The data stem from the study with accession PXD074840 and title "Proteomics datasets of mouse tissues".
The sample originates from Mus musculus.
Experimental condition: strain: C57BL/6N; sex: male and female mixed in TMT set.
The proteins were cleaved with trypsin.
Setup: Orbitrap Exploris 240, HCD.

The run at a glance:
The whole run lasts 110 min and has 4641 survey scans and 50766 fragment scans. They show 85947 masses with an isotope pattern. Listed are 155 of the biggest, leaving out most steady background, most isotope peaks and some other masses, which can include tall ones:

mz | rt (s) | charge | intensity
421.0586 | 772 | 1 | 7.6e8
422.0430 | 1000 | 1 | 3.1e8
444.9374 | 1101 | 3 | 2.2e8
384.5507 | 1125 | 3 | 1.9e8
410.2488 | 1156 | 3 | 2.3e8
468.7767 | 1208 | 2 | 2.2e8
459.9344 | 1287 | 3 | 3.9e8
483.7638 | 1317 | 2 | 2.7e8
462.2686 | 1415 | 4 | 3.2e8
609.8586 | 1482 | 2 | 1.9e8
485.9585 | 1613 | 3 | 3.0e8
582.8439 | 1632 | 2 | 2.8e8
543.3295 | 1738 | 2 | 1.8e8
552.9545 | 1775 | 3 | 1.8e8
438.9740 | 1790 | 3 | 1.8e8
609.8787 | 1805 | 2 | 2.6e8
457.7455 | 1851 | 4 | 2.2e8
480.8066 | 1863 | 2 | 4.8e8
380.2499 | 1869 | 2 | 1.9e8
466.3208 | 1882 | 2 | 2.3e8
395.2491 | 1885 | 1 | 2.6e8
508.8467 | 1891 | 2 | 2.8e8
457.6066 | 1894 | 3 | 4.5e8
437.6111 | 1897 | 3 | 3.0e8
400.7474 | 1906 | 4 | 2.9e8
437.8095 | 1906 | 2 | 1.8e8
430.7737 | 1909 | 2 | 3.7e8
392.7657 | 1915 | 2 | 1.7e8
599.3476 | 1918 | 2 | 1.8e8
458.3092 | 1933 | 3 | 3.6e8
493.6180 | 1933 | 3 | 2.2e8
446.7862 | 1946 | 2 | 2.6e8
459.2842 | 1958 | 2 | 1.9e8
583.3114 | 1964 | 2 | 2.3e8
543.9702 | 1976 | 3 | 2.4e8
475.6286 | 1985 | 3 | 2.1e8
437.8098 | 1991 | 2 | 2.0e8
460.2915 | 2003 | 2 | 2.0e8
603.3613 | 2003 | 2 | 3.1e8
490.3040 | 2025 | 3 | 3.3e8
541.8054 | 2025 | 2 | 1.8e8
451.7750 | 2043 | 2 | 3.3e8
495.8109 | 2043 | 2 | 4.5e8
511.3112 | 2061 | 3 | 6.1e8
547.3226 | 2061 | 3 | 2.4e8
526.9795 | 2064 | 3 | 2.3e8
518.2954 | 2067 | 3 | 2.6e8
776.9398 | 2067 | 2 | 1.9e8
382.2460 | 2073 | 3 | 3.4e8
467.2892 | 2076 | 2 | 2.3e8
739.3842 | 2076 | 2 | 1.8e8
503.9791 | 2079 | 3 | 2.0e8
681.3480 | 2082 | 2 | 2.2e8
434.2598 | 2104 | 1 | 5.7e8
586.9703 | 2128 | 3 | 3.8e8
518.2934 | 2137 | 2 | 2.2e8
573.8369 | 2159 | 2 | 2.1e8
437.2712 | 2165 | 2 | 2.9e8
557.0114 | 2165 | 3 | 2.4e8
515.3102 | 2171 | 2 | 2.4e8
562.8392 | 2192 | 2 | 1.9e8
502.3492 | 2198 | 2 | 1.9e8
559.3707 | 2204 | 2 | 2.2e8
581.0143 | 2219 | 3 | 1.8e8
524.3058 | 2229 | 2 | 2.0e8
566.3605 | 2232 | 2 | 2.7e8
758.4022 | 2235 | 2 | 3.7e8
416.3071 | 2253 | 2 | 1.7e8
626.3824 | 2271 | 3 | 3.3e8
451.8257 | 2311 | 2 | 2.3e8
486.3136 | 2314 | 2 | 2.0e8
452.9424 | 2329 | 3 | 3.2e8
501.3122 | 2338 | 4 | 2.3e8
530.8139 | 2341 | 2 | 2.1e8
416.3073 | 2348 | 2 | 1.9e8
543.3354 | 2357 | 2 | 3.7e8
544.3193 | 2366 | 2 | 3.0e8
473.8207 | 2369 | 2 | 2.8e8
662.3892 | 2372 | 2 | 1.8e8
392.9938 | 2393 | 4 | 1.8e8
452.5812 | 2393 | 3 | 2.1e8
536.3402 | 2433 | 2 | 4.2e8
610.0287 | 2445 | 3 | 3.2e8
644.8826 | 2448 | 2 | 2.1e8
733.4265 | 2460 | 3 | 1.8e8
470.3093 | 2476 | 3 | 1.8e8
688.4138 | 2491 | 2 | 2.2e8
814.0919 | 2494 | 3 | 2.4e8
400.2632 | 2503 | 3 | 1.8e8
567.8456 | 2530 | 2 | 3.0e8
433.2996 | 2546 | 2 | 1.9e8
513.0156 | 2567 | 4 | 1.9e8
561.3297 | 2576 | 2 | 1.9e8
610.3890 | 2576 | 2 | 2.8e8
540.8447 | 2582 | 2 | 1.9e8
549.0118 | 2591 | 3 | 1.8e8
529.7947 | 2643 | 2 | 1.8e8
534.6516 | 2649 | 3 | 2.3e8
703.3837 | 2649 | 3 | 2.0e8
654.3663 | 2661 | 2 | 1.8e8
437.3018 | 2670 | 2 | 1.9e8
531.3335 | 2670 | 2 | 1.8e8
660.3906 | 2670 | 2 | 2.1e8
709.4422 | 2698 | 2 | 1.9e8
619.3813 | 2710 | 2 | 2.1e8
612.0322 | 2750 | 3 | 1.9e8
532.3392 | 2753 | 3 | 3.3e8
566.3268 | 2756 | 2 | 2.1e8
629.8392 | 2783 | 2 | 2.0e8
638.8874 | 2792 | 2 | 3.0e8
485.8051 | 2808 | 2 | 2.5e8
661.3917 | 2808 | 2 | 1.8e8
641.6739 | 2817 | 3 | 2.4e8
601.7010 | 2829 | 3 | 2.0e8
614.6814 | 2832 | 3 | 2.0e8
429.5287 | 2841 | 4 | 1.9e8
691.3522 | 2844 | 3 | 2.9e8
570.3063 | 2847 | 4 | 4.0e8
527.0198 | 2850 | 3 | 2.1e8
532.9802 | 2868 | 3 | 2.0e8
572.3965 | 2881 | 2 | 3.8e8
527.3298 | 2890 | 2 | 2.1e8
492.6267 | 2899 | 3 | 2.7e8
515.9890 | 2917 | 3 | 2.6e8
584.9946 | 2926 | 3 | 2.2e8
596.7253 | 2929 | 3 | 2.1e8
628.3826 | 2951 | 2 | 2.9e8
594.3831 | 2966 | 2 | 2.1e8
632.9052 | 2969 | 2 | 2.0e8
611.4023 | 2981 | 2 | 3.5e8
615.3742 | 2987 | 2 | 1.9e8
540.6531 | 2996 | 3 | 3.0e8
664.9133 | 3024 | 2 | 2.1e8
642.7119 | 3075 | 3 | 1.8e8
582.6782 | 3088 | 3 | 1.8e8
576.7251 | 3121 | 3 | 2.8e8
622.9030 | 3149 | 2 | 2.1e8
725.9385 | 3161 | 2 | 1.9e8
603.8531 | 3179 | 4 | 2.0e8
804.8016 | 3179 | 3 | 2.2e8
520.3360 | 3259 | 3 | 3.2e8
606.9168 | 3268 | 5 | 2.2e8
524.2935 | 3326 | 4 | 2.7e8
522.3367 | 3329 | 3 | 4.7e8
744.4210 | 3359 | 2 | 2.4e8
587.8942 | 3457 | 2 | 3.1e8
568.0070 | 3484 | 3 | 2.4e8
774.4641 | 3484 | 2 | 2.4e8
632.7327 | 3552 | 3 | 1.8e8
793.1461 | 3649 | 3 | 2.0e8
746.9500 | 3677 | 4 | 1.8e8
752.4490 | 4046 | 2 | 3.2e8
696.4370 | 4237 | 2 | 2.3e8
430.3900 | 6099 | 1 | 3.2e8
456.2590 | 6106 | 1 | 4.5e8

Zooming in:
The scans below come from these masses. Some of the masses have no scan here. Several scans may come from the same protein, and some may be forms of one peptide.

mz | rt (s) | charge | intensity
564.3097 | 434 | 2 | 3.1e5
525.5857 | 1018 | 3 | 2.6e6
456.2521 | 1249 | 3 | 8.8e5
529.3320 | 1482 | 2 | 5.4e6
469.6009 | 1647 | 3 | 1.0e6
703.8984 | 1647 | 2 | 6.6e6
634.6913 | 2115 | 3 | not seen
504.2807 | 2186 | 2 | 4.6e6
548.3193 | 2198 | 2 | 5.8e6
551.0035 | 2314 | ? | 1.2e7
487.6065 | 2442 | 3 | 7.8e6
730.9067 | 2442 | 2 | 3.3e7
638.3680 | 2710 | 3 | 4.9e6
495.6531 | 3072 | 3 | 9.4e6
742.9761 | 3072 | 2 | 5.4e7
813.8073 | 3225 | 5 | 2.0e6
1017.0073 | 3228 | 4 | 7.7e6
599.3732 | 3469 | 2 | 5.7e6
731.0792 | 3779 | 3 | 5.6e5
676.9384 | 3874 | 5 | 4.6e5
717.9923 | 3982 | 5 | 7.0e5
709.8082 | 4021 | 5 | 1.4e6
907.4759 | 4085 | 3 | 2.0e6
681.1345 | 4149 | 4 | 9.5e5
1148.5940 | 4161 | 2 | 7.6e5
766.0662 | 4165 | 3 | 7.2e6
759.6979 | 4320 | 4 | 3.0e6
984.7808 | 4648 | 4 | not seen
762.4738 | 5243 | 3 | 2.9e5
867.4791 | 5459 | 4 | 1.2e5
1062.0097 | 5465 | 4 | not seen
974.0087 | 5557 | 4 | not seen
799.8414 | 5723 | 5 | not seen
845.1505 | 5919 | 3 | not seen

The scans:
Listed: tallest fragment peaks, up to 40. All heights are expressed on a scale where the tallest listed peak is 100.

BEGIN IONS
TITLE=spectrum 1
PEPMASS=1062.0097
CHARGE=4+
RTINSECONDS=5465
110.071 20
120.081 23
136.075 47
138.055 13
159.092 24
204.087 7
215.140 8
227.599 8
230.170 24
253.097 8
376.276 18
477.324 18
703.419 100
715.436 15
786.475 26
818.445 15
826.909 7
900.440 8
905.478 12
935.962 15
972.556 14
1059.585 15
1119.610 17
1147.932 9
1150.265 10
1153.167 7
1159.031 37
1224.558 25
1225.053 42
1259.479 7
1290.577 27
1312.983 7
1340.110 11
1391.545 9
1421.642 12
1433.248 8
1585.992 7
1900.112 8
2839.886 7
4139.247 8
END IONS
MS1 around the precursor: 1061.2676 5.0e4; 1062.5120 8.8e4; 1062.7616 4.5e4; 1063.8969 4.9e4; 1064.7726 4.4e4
Candidate: (+229.16)-IVC(+57.02)LAWSPDNEHFASGGMDMMVYVWTLSDPETK(+229.16) (0.90)
Protein: WD repeat-containing protein 1 (Wdr1, O88342)
Peak identities:
- y1, 376.28
- y2, 477.32
- y4, 703.42
- y5, 818.45
- y6, 905.48
- y8, 1119.61
- b4, 715.44
- b5, 786.48
- b6, 972.56
- b7, 1059.59
- b19++, 1159.03
- b20++, 1224.56
- int TL, 215.14
- immonium H, 110.07
- immonium F, 120.08
- immonium Y, 136.08
- immonium W, 159.09
- tag ion, 230.17
- b20++ isotope, 1225.05

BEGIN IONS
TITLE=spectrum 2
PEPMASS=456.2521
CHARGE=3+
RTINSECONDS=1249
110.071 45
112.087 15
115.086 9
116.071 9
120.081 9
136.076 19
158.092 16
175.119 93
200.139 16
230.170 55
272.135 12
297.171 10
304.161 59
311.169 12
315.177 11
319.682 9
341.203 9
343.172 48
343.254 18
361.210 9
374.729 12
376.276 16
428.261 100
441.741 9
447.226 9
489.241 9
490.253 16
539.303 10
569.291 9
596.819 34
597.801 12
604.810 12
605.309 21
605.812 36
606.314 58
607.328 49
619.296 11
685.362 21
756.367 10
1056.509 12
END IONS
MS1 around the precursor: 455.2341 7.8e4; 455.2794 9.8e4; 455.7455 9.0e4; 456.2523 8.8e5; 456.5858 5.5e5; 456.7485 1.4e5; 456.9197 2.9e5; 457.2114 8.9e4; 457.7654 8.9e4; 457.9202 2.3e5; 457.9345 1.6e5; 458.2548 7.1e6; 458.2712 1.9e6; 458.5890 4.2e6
Candidate: (+229.16)-MEETK(+229.16)DR (0.99)
Protein: Protein FAM210A (Fam210a, Q8BGY7)
Peak identities:
- y1, 175.12
- y4++, 374.73
- b1, 361.21
- b2, 490.25
- b3, 619.30
- b5++, 539.30
- b6++, 596.82
- y1-NH3, 158.09
- y2-H2O, 272.14
- immonium R-NH3, 112.09
- tag ion, 230.17

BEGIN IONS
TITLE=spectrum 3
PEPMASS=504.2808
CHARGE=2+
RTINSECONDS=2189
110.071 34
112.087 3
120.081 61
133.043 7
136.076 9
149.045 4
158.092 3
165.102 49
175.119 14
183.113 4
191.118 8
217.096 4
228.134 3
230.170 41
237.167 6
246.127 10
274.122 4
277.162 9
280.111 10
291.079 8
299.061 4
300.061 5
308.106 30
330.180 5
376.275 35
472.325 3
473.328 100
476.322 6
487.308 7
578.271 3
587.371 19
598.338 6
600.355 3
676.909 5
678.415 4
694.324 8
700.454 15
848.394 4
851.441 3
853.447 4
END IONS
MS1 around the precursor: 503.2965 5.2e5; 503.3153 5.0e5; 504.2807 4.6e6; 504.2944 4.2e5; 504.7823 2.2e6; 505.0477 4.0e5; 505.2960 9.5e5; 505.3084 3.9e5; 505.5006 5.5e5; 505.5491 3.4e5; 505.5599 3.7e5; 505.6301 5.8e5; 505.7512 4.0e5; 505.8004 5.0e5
Candidate: no reliable match

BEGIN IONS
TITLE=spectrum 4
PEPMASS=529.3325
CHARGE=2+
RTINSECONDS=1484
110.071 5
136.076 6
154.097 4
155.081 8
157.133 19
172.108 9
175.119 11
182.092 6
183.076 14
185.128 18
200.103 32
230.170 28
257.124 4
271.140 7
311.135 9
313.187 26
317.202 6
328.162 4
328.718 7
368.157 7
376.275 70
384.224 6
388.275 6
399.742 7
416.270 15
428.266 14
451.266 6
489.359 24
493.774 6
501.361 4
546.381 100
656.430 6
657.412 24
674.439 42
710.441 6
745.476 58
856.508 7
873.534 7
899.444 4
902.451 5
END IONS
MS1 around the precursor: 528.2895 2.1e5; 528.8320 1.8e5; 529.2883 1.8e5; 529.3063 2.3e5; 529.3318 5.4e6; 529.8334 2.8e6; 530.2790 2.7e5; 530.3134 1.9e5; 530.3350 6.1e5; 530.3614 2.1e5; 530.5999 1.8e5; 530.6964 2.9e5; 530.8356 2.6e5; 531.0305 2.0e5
Candidate: IAQAQGLK(+229.16) (0.99)
Protein: Adenosine 5'-monophosphoramidase HINT2 (Hint2, Q9D0S9)
Peak identities:
- y1, 376.28
- y2, 489.36
- y3, 546.38
- y4, 674.44
- y5, 745.48
- y6, 873.53
- b2, 185.13
- b3, 313.19
- b4, 384.22
- y4-H2O, 656.43
- y4-NH3, 657.41
- y6-NH3, 856.51
- a2, 157.13
- int AQ-CO, 172.11
- int AQ, 200.10
- int AQG, 257.12
- int AQA, 271.14
- int QAQ, 328.16
- tag ion, 230.17

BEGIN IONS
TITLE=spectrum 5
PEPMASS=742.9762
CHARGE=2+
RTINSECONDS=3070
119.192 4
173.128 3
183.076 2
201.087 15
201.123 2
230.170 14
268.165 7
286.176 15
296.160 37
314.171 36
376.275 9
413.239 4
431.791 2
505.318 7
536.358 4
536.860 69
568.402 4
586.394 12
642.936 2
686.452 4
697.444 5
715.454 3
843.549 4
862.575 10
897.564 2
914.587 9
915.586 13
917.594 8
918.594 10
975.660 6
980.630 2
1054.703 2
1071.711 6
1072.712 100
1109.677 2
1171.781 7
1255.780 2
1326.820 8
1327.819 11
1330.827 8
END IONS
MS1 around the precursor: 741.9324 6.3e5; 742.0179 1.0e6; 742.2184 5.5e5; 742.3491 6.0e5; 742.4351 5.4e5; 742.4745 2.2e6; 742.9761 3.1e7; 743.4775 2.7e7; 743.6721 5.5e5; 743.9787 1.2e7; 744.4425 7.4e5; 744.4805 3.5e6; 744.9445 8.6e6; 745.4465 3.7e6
Candidate: (+42.01)-ASLVPLK(+229.16)EK(+229.16) (0.99)
Protein: ATP synthase F(0) complex subunit f, mitochondrial (Atp5mf, P56135)
Peak identities:
- y1, 376.28
- y2, 505.32
- y3, 862.58
- y4, 975.66
- y5, 1072.71
- y5++, 536.86
- y6, 1171.78
- y6++, 586.39
- y7++, 642.94
- y8++, 686.45
- b2, 201.09
- b3, 314.17
- b4, 413.24
- b7, 980.63
- b8, 1109.68
- y5-H2O, 1054.70
- b2-H2O, 183.08
- b3-H2O, 296.16
- a3, 286.18
- int SL-CO, 173.13
- int SL, 201.12
- int PLK(+229.16), 568.40
- int PLK(+229.16)E, 697.44
- tag ion, 230.17

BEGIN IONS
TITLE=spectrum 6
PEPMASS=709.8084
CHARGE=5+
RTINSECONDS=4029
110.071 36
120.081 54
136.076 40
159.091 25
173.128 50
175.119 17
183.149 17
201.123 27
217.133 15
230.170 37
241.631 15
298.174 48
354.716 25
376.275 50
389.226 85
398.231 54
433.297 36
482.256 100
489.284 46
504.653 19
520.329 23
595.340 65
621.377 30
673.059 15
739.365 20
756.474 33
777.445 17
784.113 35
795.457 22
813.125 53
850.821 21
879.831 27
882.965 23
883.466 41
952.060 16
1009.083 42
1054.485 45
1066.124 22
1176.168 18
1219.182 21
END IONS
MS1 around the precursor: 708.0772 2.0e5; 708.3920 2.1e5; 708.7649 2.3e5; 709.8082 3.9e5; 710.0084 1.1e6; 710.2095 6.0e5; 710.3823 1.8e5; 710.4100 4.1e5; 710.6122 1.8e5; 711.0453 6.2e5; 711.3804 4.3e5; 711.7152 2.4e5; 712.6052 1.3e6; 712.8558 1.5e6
Candidate: (+229.16)-DHLLSISLSGYINYLDK(+229.16)NNPSK(+229.16)PLR (0.99)
Protein: WD repeat-containing protein 1 (Wdr1, O88342)
Peak identities:
- y1, 175.12
- y9++, 756.47
- y9+++, 504.65
- y12++, 952.06
- y13++, 1009.08
- y13+++, 673.06
- y16+++, 784.11
- y17++, 1219.18
- y17+++, 813.13
- y18+++, 850.82
- y19+++, 879.83
- b2, 482.26
- b2++, 241.63
- b3, 595.34
- b3++, 298.17
- b4++, 354.72
- b5, 795.46
- b5++, 398.23
- b5-H2O, 777.45
- b5-H2O++, 389.23
- b7-H2O++, 489.28
- int LS-CO, 173.13
- int LS, 201.12
- immonium H, 110.07
- immonium Y, 136.08
- tag ion, 230.17

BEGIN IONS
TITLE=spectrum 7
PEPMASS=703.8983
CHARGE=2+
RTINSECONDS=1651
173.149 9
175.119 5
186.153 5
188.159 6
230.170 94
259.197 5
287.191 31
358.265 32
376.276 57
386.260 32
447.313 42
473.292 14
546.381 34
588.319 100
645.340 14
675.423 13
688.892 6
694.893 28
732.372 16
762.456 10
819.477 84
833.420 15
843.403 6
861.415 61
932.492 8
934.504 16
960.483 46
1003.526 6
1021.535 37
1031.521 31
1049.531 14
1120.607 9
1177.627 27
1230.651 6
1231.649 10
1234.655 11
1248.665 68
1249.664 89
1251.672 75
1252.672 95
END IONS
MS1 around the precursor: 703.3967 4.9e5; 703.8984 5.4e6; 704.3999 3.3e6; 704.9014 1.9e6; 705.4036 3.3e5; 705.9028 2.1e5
Candidate: (+229.16)-GVSDGSEVAK(+229.16) (0.99)
Protein: Adenosine 5'-monophosphoramidase HINT2 (Hint2, Q9D0S9)
Peak identities:
- y1, 376.28
- y2, 447.31
- y3, 546.38
- y4, 675.42
- y5, 762.46
- y6, 819.48
- y7, 934.50
- y8, 1021.54
- y9, 1120.61
- b1, 287.19
- b2, 386.26
- b3, 473.29
- b4, 588.32
- b5, 645.34
- b6, 732.37
- b7, 861.42
- b8, 960.48
- b9, 1031.52
- y8-H2O, 1003.53
- b7-H2O, 843.40
- a1, 259.20
- a2, 358.27
- a7, 833.42
- a8, 932.49
- precursor-H2O++, 694.89
- tag ion, 230.17

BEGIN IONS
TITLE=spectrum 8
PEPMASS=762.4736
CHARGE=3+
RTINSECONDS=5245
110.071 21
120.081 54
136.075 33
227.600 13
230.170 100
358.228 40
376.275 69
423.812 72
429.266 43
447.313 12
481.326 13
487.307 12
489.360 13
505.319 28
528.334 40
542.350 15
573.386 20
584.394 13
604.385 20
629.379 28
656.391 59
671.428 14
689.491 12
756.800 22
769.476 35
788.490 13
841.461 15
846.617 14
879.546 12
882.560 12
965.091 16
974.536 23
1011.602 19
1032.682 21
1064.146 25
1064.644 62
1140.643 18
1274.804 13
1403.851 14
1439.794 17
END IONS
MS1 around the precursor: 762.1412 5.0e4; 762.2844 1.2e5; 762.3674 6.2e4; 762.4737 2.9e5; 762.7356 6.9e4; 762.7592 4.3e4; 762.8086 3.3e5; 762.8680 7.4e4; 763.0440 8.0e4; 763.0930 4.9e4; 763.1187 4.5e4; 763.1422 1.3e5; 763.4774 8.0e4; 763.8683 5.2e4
Candidate: (+229.16)-QAVQILEELADK(+229.16)LK(+229.16) (0.99)
Protein: Endophilin-A2 (Sh3gl1, Q62419)
Peak identities:
- y1, 376.28
- y2, 489.36
- y3, 846.62
- y3++, 423.81
- y4++, 481.33
- y5, 1032.68
- y6++, 573.39
- y7, 1274.80
- y8, 1403.85
- y11++, 879.55
- b1, 358.23
- b2, 429.27
- b3, 528.33
- b4, 656.39
- b5, 769.48
- b6, 882.56
- b7, 1011.60
- b8, 1140.64
- b11, 1439.79
- precursor-NH3+++, 756.80
- tag ion, 230.17

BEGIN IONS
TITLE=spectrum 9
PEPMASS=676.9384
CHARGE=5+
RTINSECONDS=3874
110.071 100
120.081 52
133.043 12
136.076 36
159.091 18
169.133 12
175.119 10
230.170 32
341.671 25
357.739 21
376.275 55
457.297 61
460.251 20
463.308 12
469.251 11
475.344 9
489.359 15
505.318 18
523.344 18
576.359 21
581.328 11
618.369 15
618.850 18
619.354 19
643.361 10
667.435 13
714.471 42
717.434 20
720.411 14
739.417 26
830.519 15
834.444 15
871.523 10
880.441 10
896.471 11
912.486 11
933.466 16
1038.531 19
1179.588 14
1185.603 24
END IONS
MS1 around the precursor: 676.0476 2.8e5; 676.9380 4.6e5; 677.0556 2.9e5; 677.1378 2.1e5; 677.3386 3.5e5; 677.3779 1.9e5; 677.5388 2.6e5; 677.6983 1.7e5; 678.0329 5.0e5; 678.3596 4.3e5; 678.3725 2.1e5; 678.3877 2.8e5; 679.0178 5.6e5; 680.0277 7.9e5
Candidate: (+229.16)-INPLFGHLDMHSGGQSGPMHGFGFGLPTSR (0.90)
Protein: Branched-chain alpha-ketoacid dehydrogenase kinase (Bckdk, O55028)
Peak identities:
- y1, 175.12
- y4, 460.25
- y8, 834.44
- y10, 1038.53
- b2, 457.30
- b4, 667.44
- b6, 871.52
- b9++, 618.85
- immonium H, 110.07
- immonium F, 120.08
- tag ion, 230.17
- b9++ isotope, 619.35

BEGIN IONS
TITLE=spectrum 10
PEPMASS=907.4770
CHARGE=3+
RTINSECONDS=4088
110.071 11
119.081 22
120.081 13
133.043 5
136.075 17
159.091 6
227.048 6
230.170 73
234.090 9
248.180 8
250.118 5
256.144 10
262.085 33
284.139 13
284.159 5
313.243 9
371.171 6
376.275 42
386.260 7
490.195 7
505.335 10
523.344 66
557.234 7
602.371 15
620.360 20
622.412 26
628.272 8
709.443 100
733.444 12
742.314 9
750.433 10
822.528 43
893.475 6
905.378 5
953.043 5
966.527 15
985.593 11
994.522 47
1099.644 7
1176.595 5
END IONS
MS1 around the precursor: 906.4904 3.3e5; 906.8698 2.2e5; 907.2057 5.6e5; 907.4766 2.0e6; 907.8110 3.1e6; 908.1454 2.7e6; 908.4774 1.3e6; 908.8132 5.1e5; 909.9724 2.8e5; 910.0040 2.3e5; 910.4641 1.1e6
Candidate: no confident match

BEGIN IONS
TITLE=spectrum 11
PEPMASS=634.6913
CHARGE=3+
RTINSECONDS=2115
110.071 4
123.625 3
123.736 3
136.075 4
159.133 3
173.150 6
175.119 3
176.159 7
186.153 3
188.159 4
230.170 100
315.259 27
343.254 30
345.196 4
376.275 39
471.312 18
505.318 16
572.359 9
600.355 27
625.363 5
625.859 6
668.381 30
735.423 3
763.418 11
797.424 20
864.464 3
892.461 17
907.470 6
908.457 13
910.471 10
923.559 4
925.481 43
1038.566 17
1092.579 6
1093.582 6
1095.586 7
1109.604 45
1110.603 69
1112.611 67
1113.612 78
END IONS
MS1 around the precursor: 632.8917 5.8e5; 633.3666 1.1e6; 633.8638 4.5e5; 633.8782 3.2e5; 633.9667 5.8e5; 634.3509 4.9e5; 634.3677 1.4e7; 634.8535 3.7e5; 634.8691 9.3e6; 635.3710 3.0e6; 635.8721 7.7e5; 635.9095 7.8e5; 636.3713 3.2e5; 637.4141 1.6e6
Candidate: not identified

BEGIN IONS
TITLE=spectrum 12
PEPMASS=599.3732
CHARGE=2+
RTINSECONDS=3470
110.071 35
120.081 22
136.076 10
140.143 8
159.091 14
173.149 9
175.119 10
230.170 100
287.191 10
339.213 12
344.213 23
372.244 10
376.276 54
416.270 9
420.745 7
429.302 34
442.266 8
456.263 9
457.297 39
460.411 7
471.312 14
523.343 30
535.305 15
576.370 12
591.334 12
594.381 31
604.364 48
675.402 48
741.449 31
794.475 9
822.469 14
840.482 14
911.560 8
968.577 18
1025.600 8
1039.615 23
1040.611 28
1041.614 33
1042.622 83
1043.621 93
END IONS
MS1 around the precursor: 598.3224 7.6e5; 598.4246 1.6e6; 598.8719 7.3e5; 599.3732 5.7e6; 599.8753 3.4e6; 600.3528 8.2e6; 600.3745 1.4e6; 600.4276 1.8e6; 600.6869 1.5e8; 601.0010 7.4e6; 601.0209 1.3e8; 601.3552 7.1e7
Candidate: (+229.16)-GGILDHK(+229.16) (0.85) or (+229.16)-NLPGPNK(+229.16) (0.05)
More than one sequence is compatible with the scan.
Protein: alpha-1,2-Mannosidase (Man1c1, Q6NXK9)
Peak identities for the first candidate:
- y1, 376.28
- y4, 741.45
- b1, 287.19
- b2, 344.21
- b3, 457.30
- b6, 822.47
- a3, 429.30
- a6, 794.48
- immonium H, 110.07
- tag ion, 230.17

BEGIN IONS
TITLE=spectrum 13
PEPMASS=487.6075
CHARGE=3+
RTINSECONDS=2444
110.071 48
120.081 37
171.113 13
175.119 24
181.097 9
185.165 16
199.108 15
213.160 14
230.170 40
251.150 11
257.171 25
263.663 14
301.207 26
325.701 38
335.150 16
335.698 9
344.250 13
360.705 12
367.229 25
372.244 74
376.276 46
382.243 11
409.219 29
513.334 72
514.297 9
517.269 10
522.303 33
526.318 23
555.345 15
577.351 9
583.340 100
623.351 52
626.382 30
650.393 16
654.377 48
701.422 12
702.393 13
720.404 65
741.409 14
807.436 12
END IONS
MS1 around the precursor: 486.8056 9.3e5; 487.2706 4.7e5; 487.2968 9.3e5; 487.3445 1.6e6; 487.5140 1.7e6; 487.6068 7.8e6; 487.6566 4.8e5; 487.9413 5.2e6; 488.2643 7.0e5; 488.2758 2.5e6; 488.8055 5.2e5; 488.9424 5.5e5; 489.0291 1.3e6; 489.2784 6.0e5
Candidate: (+229.16)-AAPGGASPTIFSR (0.99)
Protein: Adenosine 5'-monophosphoramidase HINT2 (Hint2, Q9D0S9)
Peak identities:
- y1, 175.12
- y3, 409.22
- y4, 522.30
- y5, 623.35
- y6, 720.40
- y6++, 360.71
- y7, 807.44
- b1, 301.21
- b2, 372.24
- b4, 526.32
- b5, 583.34
- b6, 654.38
- b7, 741.41
- y6-H2O, 702.39
- a2, 344.25
- a5, 555.35
- a6, 626.38
- int PT-CO, 171.11
- int PT-H2O, 181.10
- int PT, 199.11
- immonium F, 120.08
- tag ion, 230.17

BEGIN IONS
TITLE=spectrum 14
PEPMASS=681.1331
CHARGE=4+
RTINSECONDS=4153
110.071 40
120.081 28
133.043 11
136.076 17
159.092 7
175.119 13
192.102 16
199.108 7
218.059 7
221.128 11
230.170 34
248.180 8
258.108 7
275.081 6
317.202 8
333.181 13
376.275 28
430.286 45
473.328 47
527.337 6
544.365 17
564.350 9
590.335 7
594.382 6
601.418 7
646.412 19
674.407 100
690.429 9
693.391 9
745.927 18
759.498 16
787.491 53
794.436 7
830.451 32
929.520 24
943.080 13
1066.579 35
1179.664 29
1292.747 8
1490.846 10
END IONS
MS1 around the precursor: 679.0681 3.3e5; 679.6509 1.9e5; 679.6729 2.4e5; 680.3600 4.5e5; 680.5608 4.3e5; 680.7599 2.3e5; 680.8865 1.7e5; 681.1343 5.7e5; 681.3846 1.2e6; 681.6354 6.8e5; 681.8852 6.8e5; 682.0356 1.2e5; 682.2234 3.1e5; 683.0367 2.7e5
Candidate: (+229.16)-SLPFIIGC(+57.02)NPTILHVHELYIR (0.99)
Protein: Branched-chain alpha-ketoacid dehydrogenase kinase (Bckdk, O55028)
Peak identities:
- y1, 175.12
- y4, 564.35
- y5, 693.39
- y6, 830.45
- y7, 929.52
- y8, 1066.58
- y9, 1179.66
- y9++, 590.34
- y10, 1292.75
- y12, 1490.85
- y12++, 745.93
- b1, 317.20
- b2, 430.29
- b3, 527.34
- b4, 674.41
- b5, 787.49
- y13-NH3++, 794.44
- a4, 646.41
- a5, 759.50
- int PT, 199.11
- int GC(+57.02), 218.06
- int C(+57.02)N, 275.08
- immonium H, 110.07
- immonium F, 120.08
- immonium C(cam), 133.04
- immonium Y, 136.08
- tag ion, 230.17

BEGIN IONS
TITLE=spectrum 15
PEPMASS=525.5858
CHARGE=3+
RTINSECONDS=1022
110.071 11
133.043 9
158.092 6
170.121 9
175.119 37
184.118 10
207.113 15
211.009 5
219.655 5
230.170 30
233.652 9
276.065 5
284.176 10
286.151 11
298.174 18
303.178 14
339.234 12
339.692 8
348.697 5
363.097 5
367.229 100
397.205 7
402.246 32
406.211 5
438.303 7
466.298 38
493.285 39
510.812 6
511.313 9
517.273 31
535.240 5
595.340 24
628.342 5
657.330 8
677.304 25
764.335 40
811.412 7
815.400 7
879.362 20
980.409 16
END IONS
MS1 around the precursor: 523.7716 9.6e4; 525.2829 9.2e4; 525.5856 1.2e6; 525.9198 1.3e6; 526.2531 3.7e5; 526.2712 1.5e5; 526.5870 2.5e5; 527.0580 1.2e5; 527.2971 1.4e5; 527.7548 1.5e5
Candidate: (+229.16)-DEAAAGGPTSGPC(+57.02)R (0.55)
Protein: SH3 domain-binding protein 2 (Sh3bp2, E9QJU7), if the peptide is right
Peak identities:
- y1, 175.12
- y6, 677.30
- y1-NH3, 158.09
- a3, 517.27
- immonium C(cam), 133.04
- tag ion, 230.17

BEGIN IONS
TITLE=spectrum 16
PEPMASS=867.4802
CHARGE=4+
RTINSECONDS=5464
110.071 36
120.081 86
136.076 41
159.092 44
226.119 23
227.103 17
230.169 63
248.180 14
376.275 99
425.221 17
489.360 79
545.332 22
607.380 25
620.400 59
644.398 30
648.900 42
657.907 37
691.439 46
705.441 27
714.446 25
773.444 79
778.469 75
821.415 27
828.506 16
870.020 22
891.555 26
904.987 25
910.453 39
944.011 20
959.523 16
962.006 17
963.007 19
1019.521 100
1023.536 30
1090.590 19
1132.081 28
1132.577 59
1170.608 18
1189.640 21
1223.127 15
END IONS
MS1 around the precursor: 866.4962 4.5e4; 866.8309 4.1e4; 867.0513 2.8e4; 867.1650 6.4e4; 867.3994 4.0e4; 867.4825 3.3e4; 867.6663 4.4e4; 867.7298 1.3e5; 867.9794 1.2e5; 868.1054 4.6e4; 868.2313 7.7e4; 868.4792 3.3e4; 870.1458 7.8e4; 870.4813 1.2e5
Candidate: (+229.16)-ALMVEWTDEFK(+229.16)NDPQLSLISAMIK(+229.16) (0.99)
Protein: Signal transducing adapter molecule 1 (Stam, P70297)
Peak identities:
- y1, 376.28
- y2, 489.36
- y3, 620.40
- y4, 691.44
- y5, 778.47
- y6, 891.56
- b3, 545.33
- b4, 644.40
- b5, 773.44
- b6, 959.52
- b11++, 904.99
- b12++, 962.01
- b13++, 1019.52
- b15++, 1132.08
- y10-H2O++, 657.91
- b17-H2O++, 1223.13
- int PQ, 226.12
- immonium F, 120.08
- immonium W, 159.09
- tag ion, 230.17
- b15++ isotope, 1132.58

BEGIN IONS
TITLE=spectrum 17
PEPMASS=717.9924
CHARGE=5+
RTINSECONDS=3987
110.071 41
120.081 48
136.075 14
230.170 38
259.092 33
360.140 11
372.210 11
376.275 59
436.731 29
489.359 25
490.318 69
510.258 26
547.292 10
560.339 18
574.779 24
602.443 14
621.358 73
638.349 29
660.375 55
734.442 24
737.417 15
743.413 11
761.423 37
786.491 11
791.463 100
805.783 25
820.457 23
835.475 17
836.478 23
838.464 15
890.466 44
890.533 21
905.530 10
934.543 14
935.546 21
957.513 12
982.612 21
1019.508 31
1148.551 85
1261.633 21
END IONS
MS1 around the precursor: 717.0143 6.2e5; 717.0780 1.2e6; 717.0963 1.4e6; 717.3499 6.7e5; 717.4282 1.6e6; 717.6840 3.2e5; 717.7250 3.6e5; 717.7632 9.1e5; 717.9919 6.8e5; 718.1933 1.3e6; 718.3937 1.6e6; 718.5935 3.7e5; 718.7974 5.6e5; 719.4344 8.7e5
Candidate: (+229.16)-GFGFVTFADPASVDK(+229.16)VLGQPHHELDSK(+229.16) (0.90)
Protein: RNA-binding protein Musashi homolog 2 (Msi2, Q920Q6)
Peak identities:
- y1, 376.28
- y5, 820.46
- y6, 957.51
- y18+++, 805.78
- b4, 638.35
- b5, 737.42
- b6, 838.46
- immonium H, 110.07
- immonium F, 120.08
- tag ion, 230.17
Another precursor seems to contribute: (+229.16)-SETITEEELVGLMNK(+229.16) (3+), giving y2 490.32, b3 547.29, y3 621.36, b4 660.38, y4 734.44, b5 761.42, y5 791.46, b6 890.47, y6 890.53, b7 1019.51, b8 1148.55, b9 1261.63

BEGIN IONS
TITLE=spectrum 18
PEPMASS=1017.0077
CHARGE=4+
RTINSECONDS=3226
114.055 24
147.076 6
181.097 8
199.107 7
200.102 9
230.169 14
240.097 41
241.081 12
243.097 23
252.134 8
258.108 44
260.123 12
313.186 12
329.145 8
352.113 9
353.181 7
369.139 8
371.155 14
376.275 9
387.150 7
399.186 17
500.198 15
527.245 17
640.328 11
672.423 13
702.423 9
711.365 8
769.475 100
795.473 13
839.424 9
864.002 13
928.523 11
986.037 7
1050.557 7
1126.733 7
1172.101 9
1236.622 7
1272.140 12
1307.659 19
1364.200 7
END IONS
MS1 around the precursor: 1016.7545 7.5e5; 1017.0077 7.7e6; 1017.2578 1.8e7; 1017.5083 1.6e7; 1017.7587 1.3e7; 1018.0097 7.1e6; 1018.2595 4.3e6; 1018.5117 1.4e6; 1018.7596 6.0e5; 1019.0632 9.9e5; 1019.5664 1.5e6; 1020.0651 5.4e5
Candidate: (+42.01)-AEQEPTAEQLAQIAAENEEDEHSVNYK(+229.16)PPAQK(+229.16) (0.99)
Protein: Rho GDP-dissociation inhibitor 1 (Arhgdia, Q99PT1)
Peak identities:
- y1, 376.28
- y4, 672.42
- y5, 769.48
- y6, 1126.73
- y8++, 702.42
- y10++, 795.47
- y11++, 864.00
- y12++, 928.52
- y13++, 986.04
- y14++, 1050.56
- y16++, 1172.10
- y17++, 1236.62
- y18++, 1272.14
- y19++, 1307.66
- y20++, 1364.20
- b1, 114.06
- b2, 243.10
- b3, 371.16
- b4, 500.20
- int PT-H2O, 181.10
- int PT, 199.11
- int AQ, 200.10
- int EQ-H2O, 240.10
- int EQ, 258.11
- int QLA, 313.19
- int AEQ, 329.15
- int EQE-H2O, 369.14
- int EQE, 387.15
- int EPTA, 399.19
- int PTAEQ, 527.25
- int PTAEQL, 640.33
- tag ion, 230.17

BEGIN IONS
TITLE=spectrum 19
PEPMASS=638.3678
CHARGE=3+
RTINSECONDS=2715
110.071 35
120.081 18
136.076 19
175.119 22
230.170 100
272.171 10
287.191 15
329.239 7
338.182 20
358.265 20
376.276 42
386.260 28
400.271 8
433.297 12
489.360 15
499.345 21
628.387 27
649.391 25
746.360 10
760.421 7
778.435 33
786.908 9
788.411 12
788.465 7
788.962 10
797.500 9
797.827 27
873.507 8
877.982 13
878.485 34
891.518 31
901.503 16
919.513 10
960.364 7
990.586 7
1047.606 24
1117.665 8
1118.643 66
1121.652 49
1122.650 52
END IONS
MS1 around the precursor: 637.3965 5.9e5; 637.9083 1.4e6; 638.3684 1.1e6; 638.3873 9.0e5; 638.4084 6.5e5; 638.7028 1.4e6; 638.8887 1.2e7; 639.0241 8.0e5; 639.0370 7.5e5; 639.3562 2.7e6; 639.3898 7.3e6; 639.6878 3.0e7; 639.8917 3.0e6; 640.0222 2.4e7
Candidate: (+229.16)-QSFVLK(+229.16)EGVEYR (0.90)
Protein: Rho GDP-dissociation inhibitor 1 (Arhgdia, Q99PT1)
Peak identities:
- y1, 175.12
- y2, 338.18
- y11++, 778.44
- b10++, 788.47
- immonium F, 120.08
- immonium Y, 136.08
- tag ion, 230.17
- b10++ isotope, 788.96
Another precursor seems to contribute: (+229.16)-GVIEC(+57.02)LK(+229.16) (2+), giving y1 376.28, b2 386.26, y2 489.36, b3 499.35, b4 628.39, y3 649.39, y5 891.52, b6 901.50, y6 990.59

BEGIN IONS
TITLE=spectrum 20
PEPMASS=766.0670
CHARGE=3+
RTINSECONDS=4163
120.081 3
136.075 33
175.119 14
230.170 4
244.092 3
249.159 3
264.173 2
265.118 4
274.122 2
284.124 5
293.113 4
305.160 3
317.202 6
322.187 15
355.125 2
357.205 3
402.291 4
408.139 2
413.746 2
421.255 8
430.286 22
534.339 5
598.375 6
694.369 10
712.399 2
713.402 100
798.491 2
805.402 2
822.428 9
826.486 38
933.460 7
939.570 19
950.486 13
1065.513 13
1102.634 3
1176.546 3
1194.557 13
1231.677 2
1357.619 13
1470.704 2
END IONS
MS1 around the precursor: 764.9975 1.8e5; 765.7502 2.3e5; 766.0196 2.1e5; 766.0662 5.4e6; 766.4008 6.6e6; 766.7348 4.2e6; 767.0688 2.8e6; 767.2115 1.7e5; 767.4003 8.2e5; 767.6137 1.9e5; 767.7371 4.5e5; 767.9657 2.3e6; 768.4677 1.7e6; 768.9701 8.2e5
Candidate: (+229.16)-SLPADILYEDQQC(+57.02)LVFR (0.99)
Protein: Adenosine 5'-monophosphoramidase HINT2 (Hint2, Q9D0S9)
Peak identities:
- y1, 175.12
- y2, 322.19
- y3, 421.26
- y4, 534.34
- y5, 694.37
- y6, 822.43
- y7, 950.49
- y8, 1065.51
- y9, 1194.56
- y10, 1357.62
- y11, 1470.70
- b1, 317.20
- b2, 430.29
- b4, 598.38
- b5, 713.40
- b6, 826.49
- b7, 939.57
- b8, 1102.63
- b9, 1231.68
- y2-NH3, 305.16
- y6-NH3, 805.40
- y7-NH3, 933.46
- y9-H2O, 1176.55
- a2, 402.29
- a6, 798.49
- int DQ, 244.09
- int YE-CO, 265.12
- int C(+57.02)L, 274.12
- int PAD, 284.12
- int YE, 293.11
- int YED, 408.14
- immonium F, 120.08
- immonium Y, 136.08
- tag ion, 230.17

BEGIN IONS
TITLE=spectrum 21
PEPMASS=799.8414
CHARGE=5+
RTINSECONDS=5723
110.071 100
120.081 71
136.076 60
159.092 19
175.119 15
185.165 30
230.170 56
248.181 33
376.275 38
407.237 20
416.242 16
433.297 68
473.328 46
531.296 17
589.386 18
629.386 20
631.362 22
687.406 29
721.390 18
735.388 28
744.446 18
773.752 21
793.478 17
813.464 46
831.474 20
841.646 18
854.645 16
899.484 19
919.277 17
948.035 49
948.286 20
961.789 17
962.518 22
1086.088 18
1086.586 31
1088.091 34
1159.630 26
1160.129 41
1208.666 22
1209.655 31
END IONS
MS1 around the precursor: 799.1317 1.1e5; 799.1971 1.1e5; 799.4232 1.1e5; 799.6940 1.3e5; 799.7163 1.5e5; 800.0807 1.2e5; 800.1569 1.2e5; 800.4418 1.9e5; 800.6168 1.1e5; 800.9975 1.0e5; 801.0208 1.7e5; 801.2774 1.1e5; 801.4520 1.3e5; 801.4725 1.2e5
Candidate: (+229.16)-GSISGISMVLAAYVVFSYC(+57.02)ISYK(+229.16)ELK(+229.16)HER (0.90)
Protein: ATP synthase F(0) complex subunit f, mitochondrial (Atp5mf, P56135)
Peak identities:
- y1, 175.12
- y13++, 1086.09
- y14++, 1159.63
- b5, 631.36
- b6, 744.45
- b7, 831.47
- b8, 962.52
- b7-H2O, 813.46
- immonium H, 110.07
- immonium F, 120.08
- immonium Y, 136.08
- tag ion, 230.17
- y13++ isotope, 1086.59
- y14++ isotope, 1160.13

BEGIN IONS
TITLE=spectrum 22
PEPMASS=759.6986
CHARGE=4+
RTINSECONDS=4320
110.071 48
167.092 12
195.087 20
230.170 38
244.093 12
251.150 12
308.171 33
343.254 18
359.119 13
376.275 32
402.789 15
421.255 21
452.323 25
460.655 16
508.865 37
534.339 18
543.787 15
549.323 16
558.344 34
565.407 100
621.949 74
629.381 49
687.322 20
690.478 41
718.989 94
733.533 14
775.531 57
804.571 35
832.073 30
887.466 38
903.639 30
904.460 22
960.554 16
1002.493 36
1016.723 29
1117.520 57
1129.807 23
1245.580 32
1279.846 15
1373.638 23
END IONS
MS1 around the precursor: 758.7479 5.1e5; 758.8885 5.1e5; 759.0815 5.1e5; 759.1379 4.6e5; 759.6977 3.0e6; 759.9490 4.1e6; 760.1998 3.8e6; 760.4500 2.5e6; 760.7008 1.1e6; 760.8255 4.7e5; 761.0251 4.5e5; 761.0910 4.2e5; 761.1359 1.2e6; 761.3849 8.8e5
Candidate: (+229.16)-ISQAEEDDQQLLGHLLLVAK(+229.16)K(+229.16) (0.99)
Protein: Adenosine 5'-monophosphoramidase HINT2 (Hint2, Q9D0S9)
Peak identities:
- y1, 376.28
- y2, 733.53
- y3, 804.57
- y3++, 402.79
- y4, 903.64
- y4++, 452.32
- y5, 1016.72
- y5++, 508.87
- y6, 1129.81
- y6++, 565.41
- y7++, 621.95
- y8++, 690.48
- y8+++, 460.66
- y9++, 718.99
- y10++, 775.53
- y11++, 832.07
- b1, 343.25
- b3, 558.34
- b4, 629.38
- b6, 887.47
- b7, 1002.49
- b8, 1117.52
- b9, 1245.58
- b10, 1373.64
- int GH-CO, 167.09
- int GH, 195.09
- int DQ, 244.09
- int HL, 251.15
- int LGH, 308.17
- int DDQ, 359.12
- int LLGH, 421.26
- immonium H, 110.07
- tag ion, 230.17

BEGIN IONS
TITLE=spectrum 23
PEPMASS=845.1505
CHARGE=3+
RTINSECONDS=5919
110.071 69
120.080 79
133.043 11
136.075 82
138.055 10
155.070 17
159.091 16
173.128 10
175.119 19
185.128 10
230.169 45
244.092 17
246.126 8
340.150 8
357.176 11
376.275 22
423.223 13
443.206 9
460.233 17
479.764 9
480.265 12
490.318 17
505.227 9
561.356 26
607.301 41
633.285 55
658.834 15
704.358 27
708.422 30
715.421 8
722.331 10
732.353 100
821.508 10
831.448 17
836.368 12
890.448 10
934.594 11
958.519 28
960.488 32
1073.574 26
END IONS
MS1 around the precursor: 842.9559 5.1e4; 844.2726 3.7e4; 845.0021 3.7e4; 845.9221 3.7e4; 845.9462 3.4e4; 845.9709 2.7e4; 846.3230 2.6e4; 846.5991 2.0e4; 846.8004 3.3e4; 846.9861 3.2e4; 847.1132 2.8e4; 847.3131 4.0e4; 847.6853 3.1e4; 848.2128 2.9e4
Candidate: (+229.16)-MLLEDELQDAVLLLFANK(+229.16) (0.99)
Protein: ADP-ribosylation factor 4 (Arf4, P61750)
Peak identities:
- y1, 376.28
- y2, 490.32
- y3, 561.36
- y4, 708.42
- y5, 821.51
- y6, 934.59
- b5, 831.45
- b6, 960.49
- b7, 1073.57
- int LQD, 357.18
- immonium F, 120.08
- tag ion, 230.17

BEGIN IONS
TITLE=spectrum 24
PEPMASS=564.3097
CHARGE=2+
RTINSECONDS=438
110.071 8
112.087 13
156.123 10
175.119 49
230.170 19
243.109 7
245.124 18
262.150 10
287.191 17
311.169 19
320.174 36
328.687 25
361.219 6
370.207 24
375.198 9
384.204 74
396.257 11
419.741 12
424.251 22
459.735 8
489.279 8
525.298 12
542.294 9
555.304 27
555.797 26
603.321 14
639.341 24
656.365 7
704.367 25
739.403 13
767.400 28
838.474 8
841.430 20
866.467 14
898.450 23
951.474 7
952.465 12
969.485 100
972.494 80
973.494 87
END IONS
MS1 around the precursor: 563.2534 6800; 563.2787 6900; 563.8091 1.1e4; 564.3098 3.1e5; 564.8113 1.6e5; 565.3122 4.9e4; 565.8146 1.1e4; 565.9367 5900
Candidate: (+229.16)-GHTNQVSR (0.99)
Protein: WD repeat-containing protein 1 (Wdr1, O88342)
Peak identities:
- y1, 175.12
- y2, 262.15
- y3, 361.22
- y4, 489.28
- y5, 603.32
- y6, 704.37
- y7, 841.43
- b1, 287.19
- b2, 424.25
- b3, 525.30
- b4, 639.34
- b4++, 320.17
- b5, 767.40
- b5++, 384.20
- b6, 866.47
- y2-NH3, 245.12
- b4-H2O++, 311.17
- b5-H2O++, 375.20
- a2, 396.26
- a5, 739.40
- a6, 838.47
- precursor-H2O++, 555.30
- precursor-NH3++, 555.80
- int NQ, 243.11
- immonium H, 110.07
- immonium R-NH3, 112.09
- tag ion, 230.17

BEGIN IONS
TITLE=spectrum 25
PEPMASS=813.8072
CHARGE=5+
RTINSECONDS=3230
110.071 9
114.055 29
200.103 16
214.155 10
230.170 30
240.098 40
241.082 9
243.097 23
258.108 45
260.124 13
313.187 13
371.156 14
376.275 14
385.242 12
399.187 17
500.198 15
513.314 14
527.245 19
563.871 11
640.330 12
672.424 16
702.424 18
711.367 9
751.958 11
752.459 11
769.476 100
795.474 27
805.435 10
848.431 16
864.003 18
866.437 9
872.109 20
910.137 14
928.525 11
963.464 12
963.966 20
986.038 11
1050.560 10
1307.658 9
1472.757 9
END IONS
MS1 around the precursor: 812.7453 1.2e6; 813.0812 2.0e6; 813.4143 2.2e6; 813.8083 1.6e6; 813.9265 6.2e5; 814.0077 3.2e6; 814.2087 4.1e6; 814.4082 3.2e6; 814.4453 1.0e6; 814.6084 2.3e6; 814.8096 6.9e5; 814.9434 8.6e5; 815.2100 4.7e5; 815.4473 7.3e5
The same neutral mass as scan 18, at another charge and at about the same time. Recurring here: that scan's y5, y8++, y10++, y11++, y12++, y13++, y14++ and y19++.
Candidate: (+42.01)-AEQEPTAEQLAQIAAENEEDEHSVNYK(+229.16)PPAQK(+229.16) (0.99)
Protein: Rho GDP-dissociation inhibitor 1 (Arhgdia, Q99PT1)
Peak identities:
- y1, 376.28
- y4, 672.42
- y5, 769.48
- y5++, 385.24
- y6++, 563.87
- y8++, 702.42
- y9++, 751.96
- y10++, 795.47
- y11++, 864.00
- y12++, 928.53
- y13++, 986.04
- y14++, 1050.56
- y18+++, 848.43
- y19++, 1307.66
- y19+++, 872.11
- b1, 114.06
- b2, 243.10
- b3, 371.16
- b4, 500.20
- int AQ, 200.10
- int EQ-H2O, 240.10
- int EQ, 258.11
- int QLA, 313.19
- int EPTA, 399.19
- int PTAEQ, 527.25
- int PTAEQL, 640.33
- immonium H, 110.07
- tag ion, 230.17
- y9++ isotope, 752.46

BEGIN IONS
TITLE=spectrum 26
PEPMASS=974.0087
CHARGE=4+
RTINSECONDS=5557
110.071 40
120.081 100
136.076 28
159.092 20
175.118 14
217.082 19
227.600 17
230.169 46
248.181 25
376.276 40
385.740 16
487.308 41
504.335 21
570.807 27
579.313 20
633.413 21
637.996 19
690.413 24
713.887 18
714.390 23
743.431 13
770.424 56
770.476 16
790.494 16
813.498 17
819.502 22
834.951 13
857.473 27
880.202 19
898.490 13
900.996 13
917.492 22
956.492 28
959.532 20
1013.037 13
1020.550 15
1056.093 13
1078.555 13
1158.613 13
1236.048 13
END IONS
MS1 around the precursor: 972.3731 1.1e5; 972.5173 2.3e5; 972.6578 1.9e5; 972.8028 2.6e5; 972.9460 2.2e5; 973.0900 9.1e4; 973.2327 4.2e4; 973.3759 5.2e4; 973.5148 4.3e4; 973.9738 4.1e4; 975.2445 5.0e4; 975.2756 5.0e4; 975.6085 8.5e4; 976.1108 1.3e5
Candidate: (+229.16)-IWDVNVNSVVSTFPMGSNVLDQQLGC(+57.02)LWQK(+229.16) (0.60)
Protein: WD repeat-containing protein 1 (Wdr1, O88342), if the peptide is right
Peak identities:
- y1, 376.28
- y2, 504.34
- y3, 690.41
- y6, 1020.55
- b4, 743.43
- b5, 857.47
- y2-NH3, 487.31
- immonium F, 120.08
- immonium W, 159.09
- tag ion, 230.17

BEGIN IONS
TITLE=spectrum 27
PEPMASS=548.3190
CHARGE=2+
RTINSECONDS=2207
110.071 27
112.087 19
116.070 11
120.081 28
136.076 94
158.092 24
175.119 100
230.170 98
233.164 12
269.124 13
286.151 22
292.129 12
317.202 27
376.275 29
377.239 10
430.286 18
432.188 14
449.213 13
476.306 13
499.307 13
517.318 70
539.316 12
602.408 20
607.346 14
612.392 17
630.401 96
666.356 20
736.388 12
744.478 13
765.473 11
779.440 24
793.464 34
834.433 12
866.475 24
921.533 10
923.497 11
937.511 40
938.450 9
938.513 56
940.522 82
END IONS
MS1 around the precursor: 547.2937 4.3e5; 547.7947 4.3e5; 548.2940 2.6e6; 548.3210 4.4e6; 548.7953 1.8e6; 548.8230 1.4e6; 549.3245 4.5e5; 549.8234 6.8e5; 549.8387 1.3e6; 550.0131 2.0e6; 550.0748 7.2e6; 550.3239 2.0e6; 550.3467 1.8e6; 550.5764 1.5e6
Candidate: (+229.16)-SISLYQR (0.99)
Protein: Protein FAM210A (Fam210a, Q8BGY7)
Peak identities:
- y1, 175.12
- y5, 666.36
- y6, 779.44
- b1, 317.20
- b2, 430.29
- b3, 517.32
- b4, 630.40
- b5, 793.46
- y1-NH3, 158.09
- y2-NH3, 286.15
- y3-NH3, 449.21
- b3-H2O, 499.31
- b4-H2O, 612.39
- a4, 602.41
- a5, 765.47
- precursor-H2O++, 539.32
- int YQ, 292.13
- immonium R-NH3, 112.09
- immonium Y, 136.08
- tag ion, 230.17

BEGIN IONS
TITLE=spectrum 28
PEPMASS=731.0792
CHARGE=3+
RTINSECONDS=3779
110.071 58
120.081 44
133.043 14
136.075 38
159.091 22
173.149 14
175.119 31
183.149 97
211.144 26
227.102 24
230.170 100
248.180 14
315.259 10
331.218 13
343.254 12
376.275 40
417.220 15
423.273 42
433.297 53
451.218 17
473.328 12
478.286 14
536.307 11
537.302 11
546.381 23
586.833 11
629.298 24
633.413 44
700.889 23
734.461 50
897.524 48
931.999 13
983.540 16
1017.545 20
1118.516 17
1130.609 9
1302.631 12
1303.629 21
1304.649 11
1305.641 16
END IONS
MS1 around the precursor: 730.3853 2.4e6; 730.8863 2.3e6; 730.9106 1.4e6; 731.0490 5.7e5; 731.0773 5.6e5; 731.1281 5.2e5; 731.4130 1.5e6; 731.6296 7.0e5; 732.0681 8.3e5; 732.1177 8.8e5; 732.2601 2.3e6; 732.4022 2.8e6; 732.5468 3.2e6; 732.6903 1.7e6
Candidate: (+229.16)-VTSLEEELTDLRAEK(+229.16) (0.90)
Protein: FK506-binding protein 15 (Fkbp15, Q6P9Q6)
Peak identities:
- y1, 376.28
- y5++, 423.27
- y14++, 932.00
- b8, 1130.61
- tag ion, 230.17

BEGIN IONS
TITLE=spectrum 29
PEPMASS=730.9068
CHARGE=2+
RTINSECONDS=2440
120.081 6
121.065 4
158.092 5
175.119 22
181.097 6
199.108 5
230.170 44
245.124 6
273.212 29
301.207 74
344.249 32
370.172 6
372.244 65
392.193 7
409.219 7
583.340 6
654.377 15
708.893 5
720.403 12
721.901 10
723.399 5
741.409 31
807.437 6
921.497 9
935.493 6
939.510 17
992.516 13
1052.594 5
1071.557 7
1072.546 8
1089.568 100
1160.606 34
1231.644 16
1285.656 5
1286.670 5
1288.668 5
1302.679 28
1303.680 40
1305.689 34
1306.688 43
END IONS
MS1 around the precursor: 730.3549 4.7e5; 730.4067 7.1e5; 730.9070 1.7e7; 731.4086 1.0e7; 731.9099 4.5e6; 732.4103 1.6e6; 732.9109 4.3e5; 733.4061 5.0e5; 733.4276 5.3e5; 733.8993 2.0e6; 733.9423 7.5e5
Same neutral mass as scan 13, in a different charge state and at about the same time. Shared peaks include that scan's b2, b5, b6, b7, y1, y3, y6 and y7.
Candidate: (+229.16)-AAPGGASPTIFSR (0.99)
Protein: Adenosine 5'-monophosphoramidase HINT2 (Hint2, Q9D0S9)
Peak identities:
- y1, 175.12
- y3, 409.22
- y6, 720.40
- y7, 807.44
- y9, 935.49
- y10, 992.52
- y11, 1089.57
- y12, 1160.61
- b1, 301.21
- b2, 372.24
- b5, 583.34
- b6, 654.38
- b7, 741.41
- b9, 939.51
- b10, 1052.59
- y1-NH3, 158.09
- y2-NH3, 245.12
- y3-NH3, 392.19
- y11-H2O, 1071.56
- y11-NH3, 1072.55
- b7-H2O, 723.40
- b9-H2O, 921.50
- a1, 273.21
- a2, 344.25
- precursor-H2O++, 721.90
- int PT-H2O, 181.10
- int PT, 199.11
- int PGGAS, 370.17
- immonium F, 120.08
- tag ion, 230.17

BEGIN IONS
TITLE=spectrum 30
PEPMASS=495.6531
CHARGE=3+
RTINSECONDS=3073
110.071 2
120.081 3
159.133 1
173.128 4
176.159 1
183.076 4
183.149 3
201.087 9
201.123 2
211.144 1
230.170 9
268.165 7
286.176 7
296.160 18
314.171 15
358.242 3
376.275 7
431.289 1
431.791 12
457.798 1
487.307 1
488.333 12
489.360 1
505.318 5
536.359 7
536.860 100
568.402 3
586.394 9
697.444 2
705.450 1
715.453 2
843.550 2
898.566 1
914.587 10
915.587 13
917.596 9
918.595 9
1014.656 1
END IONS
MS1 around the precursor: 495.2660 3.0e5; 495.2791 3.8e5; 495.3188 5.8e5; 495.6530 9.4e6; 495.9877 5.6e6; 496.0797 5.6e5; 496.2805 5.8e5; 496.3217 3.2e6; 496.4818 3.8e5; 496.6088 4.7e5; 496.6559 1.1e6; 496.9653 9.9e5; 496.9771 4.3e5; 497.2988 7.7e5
Same neutral mass as scan 5, in a different charge state and at about the same time. Recurring here: that scan's b2, b3, y1, y2, y5++ and y6++.
Candidate: (+42.01)-ASLVPLK(+229.16)EK(+229.16) (0.99)
Protein: ATP synthase F(0) complex subunit f, mitochondrial (Atp5mf, P56135)
Peak identities:
- y1, 376.28
- y2, 505.32
- y3++, 431.79
- y4++, 488.33
- y5++, 536.86
- y6++, 586.39
- b2, 201.09
- b3, 314.17
- y2-H2O, 487.31
- b2-H2O, 183.08
- b3-H2O, 296.16
- a3, 286.18
- int SL-CO, 173.13
- int PL-CO, 183.15
- int SL, 201.12
- int PL, 211.14
- int PLK(+229.16), 568.40
- int PLK(+229.16)E, 697.44
- tag ion, 230.17

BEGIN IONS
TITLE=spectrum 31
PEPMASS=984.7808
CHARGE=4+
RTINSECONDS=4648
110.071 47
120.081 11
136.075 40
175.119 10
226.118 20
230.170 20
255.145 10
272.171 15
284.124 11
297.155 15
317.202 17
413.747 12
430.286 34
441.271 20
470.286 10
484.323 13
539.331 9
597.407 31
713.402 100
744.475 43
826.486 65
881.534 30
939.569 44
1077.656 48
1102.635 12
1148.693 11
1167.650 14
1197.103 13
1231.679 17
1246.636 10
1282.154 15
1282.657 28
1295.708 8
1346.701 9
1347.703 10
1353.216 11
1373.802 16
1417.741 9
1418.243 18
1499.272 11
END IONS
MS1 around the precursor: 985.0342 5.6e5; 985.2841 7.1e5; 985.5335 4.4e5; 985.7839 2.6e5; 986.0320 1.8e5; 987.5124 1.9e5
Against scan 20, the neutral mass is about 1639.91 Da heavier. The peaks in common include that scan's b1, b2, b5, b6, b7, b8, b9 and y1.
Candidate: (+229.16)-SLPADILYEDQQC(+57.02)LVFRDVAPQAPVHFLVIPR (0.99)
Protein: Adenosine 5'-monophosphoramidase HINT2 (Hint2, Q9D0S9)
Peak identities:
- y1, 175.12
- y2, 272.17
- y4, 484.32
- y5, 597.41
- y6, 744.48
- y7, 881.53
- y7++, 441.27
- y9, 1077.66
- y9++, 539.33
- y10, 1148.69
- y12, 1373.80
- y20++, 1167.65
- y22++, 1295.71
- y23++, 1353.22
- y24++, 1417.74
- y25++, 1499.27
- b1, 317.20
- b2, 430.29
- b5, 713.40
- b6, 826.49
- b7, 939.57
- b8, 1102.64
- b9, 1231.68
- b10, 1346.70
- b18++, 1197.10
- b19++, 1246.64
- b20++, 1282.15
- y2-NH3, 255.15
- int PQ, 226.12
- int PAD, 284.12
- int APQ, 297.16
- immonium H, 110.07
- immonium F, 120.08
- immonium Y, 136.08
- tag ion, 230.17
- b20++ isotope, 1282.66
- b10 isotope, 1347.70
- y24++ isotope, 1418.24

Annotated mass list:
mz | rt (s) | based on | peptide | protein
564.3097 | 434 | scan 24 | (+229.16)-GHTNQVSR | Wdr1
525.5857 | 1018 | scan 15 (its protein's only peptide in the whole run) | (+229.16)-DEAAAGGPTSGPC(+57.02)R (uncertain) | Sh3bp2, if the peptide is right (rests on one peptide)
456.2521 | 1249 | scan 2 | (+229.16)-MEETK(+229.16)DR | Fam210a
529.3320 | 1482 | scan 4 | IAQAQGLK(+229.16) | Hint2
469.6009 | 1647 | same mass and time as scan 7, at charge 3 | (+229.16)-GVSDGSEVAK(+229.16) | Hint2
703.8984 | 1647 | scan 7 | (+229.16)-GVSDGSEVAK(+229.16) | Hint2
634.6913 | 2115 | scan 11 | unknown | -
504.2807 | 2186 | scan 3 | unknown | -
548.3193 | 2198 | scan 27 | (+229.16)-SISLYQR | Fam210a
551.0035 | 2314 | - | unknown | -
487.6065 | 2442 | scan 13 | (+229.16)-AAPGGASPTIFSR | Hint2
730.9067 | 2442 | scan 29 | (+229.16)-AAPGGASPTIFSR | Hint2
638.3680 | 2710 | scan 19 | (+229.16)-QSFVLK(+229.16)EGVEYR | Arhgdia
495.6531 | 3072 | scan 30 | (+42.01)-ASLVPLK(+229.16)EK(+229.16) | Atp5mf
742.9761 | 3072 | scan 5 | (+42.01)-ASLVPLK(+229.16)EK(+229.16) | Atp5mf
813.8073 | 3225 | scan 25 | (+42.01)-AEQEPTAEQLAQIAAENEEDEHSVNYK(+229.16)PPAQK(+229.16) | Arhgdia
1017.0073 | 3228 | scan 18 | (+42.01)-AEQEPTAEQLAQIAAENEEDEHSVNYK(+229.16)PPAQK(+229.16) | Arhgdia
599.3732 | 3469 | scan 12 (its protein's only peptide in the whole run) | (+229.16)-GGILDHK(+229.16) | Man1c1 (rests on one peptide)
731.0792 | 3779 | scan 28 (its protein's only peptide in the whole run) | (+229.16)-VTSLEEELTDLRAEK(+229.16) | Fkbp15 (rests on one peptide)
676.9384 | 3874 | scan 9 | (+229.16)-INPLFGHLDMHSGGQSGPMHGFGFGLPTSR | Bckdk
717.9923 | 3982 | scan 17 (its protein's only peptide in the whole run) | (+229.16)-GFGFVTFADPASVDK(+229.16)VLGQPHHELDSK(+229.16) | Msi2 (rests on one peptide)
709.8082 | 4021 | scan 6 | (+229.16)-DHLLSISLSGYINYLDK(+229.16)NNPSK(+229.16)PLR | Wdr1
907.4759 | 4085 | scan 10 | unknown | -
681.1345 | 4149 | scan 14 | (+229.16)-SLPFIIGC(+57.02)NPTILHVHELYIR | Bckdk
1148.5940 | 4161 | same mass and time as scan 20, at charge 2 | (+229.16)-SLPADILYEDQQC(+57.02)LVFR | Hint2
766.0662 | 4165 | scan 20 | (+229.16)-SLPADILYEDQQC(+57.02)LVFR | Hint2
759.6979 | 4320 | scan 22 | (+229.16)-ISQAEEDDQQLLGHLLLVAK(+229.16)K(+229.16) | Hint2
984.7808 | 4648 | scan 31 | (+229.16)-SLPADILYEDQQC(+57.02)LVFRDVAPQAPVHFLVIPR | Hint2
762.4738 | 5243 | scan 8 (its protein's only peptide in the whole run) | (+229.16)-QAVQILEELADK(+229.16)LK(+229.16) | Sh3gl1 (rests on one peptide)
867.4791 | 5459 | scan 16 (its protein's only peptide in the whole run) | (+229.16)-ALMVEWTDEFK(+229.16)NDPQLSLISAMIK(+229.16) | Stam (rests on one peptide)
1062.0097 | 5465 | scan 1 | (+229.16)-IVC(+57.02)LAWSPDNEHFASGGMDMMVYVWTLSDPETK(+229.16) | Wdr1
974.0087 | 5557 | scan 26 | (+229.16)-IWDVNVNSVVSTFPMGSNVLDQQLGC(+57.02)LWQK(+229.16) (uncertain) | Wdr1, if the peptide is right
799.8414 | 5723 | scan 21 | (+229.16)-GSISGISMVLAAYVVFSYC(+57.02)ISYK(+229.16)ELK(+229.16)HER | Atp5mf
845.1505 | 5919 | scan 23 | (+229.16)-MLLEDELQDAVLLLFANK(+229.16) | Arf4

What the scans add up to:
- Scans 1, 6 and 24: 3 peptides of WD repeat-containing protein 1 (Wdr1, O88342). These scans cover residues 290-314, 363-370 and 535-567 of its 606 residues. Scan 26 may belong here too.
- Scans 2 and 27: 2 peptides of Protein FAM210A (Fam210a, Q8BGY7). These scans cover residues 120-126 and 248-254 of its 273 residues.
- Scans 4, 7, 13, 20, 22, 29 and 31: 6 peptides of Adenosine 5'-monophosphoramidase HINT2 (Hint2, Q9D0S9). These scans cover residues 33-42, 46-58, 63-94 and 100-128 of its 163 residues.
- Scans 5, 21 and 30: 2 peptides of ATP synthase F(0) complex subunit f, mitochondrial (Atp5mf, P56135). These scans cover residues 2-10 and 55-83 of its 88 residues.
- Scans 9 and 14: 2 peptides of Branched-chain alpha-ketoacid dehydrogenase kinase (Bckdk, O55028). These scans cover residues 111-131 and 345-374 of its 412 residues.
- Scans 18, 19 and 25: 2 peptides of Rho GDP-dissociation inhibitor 1 (Arhgdia, Q99PT1). These scans cover residues 2-33 and 100-111 of its 204 residues.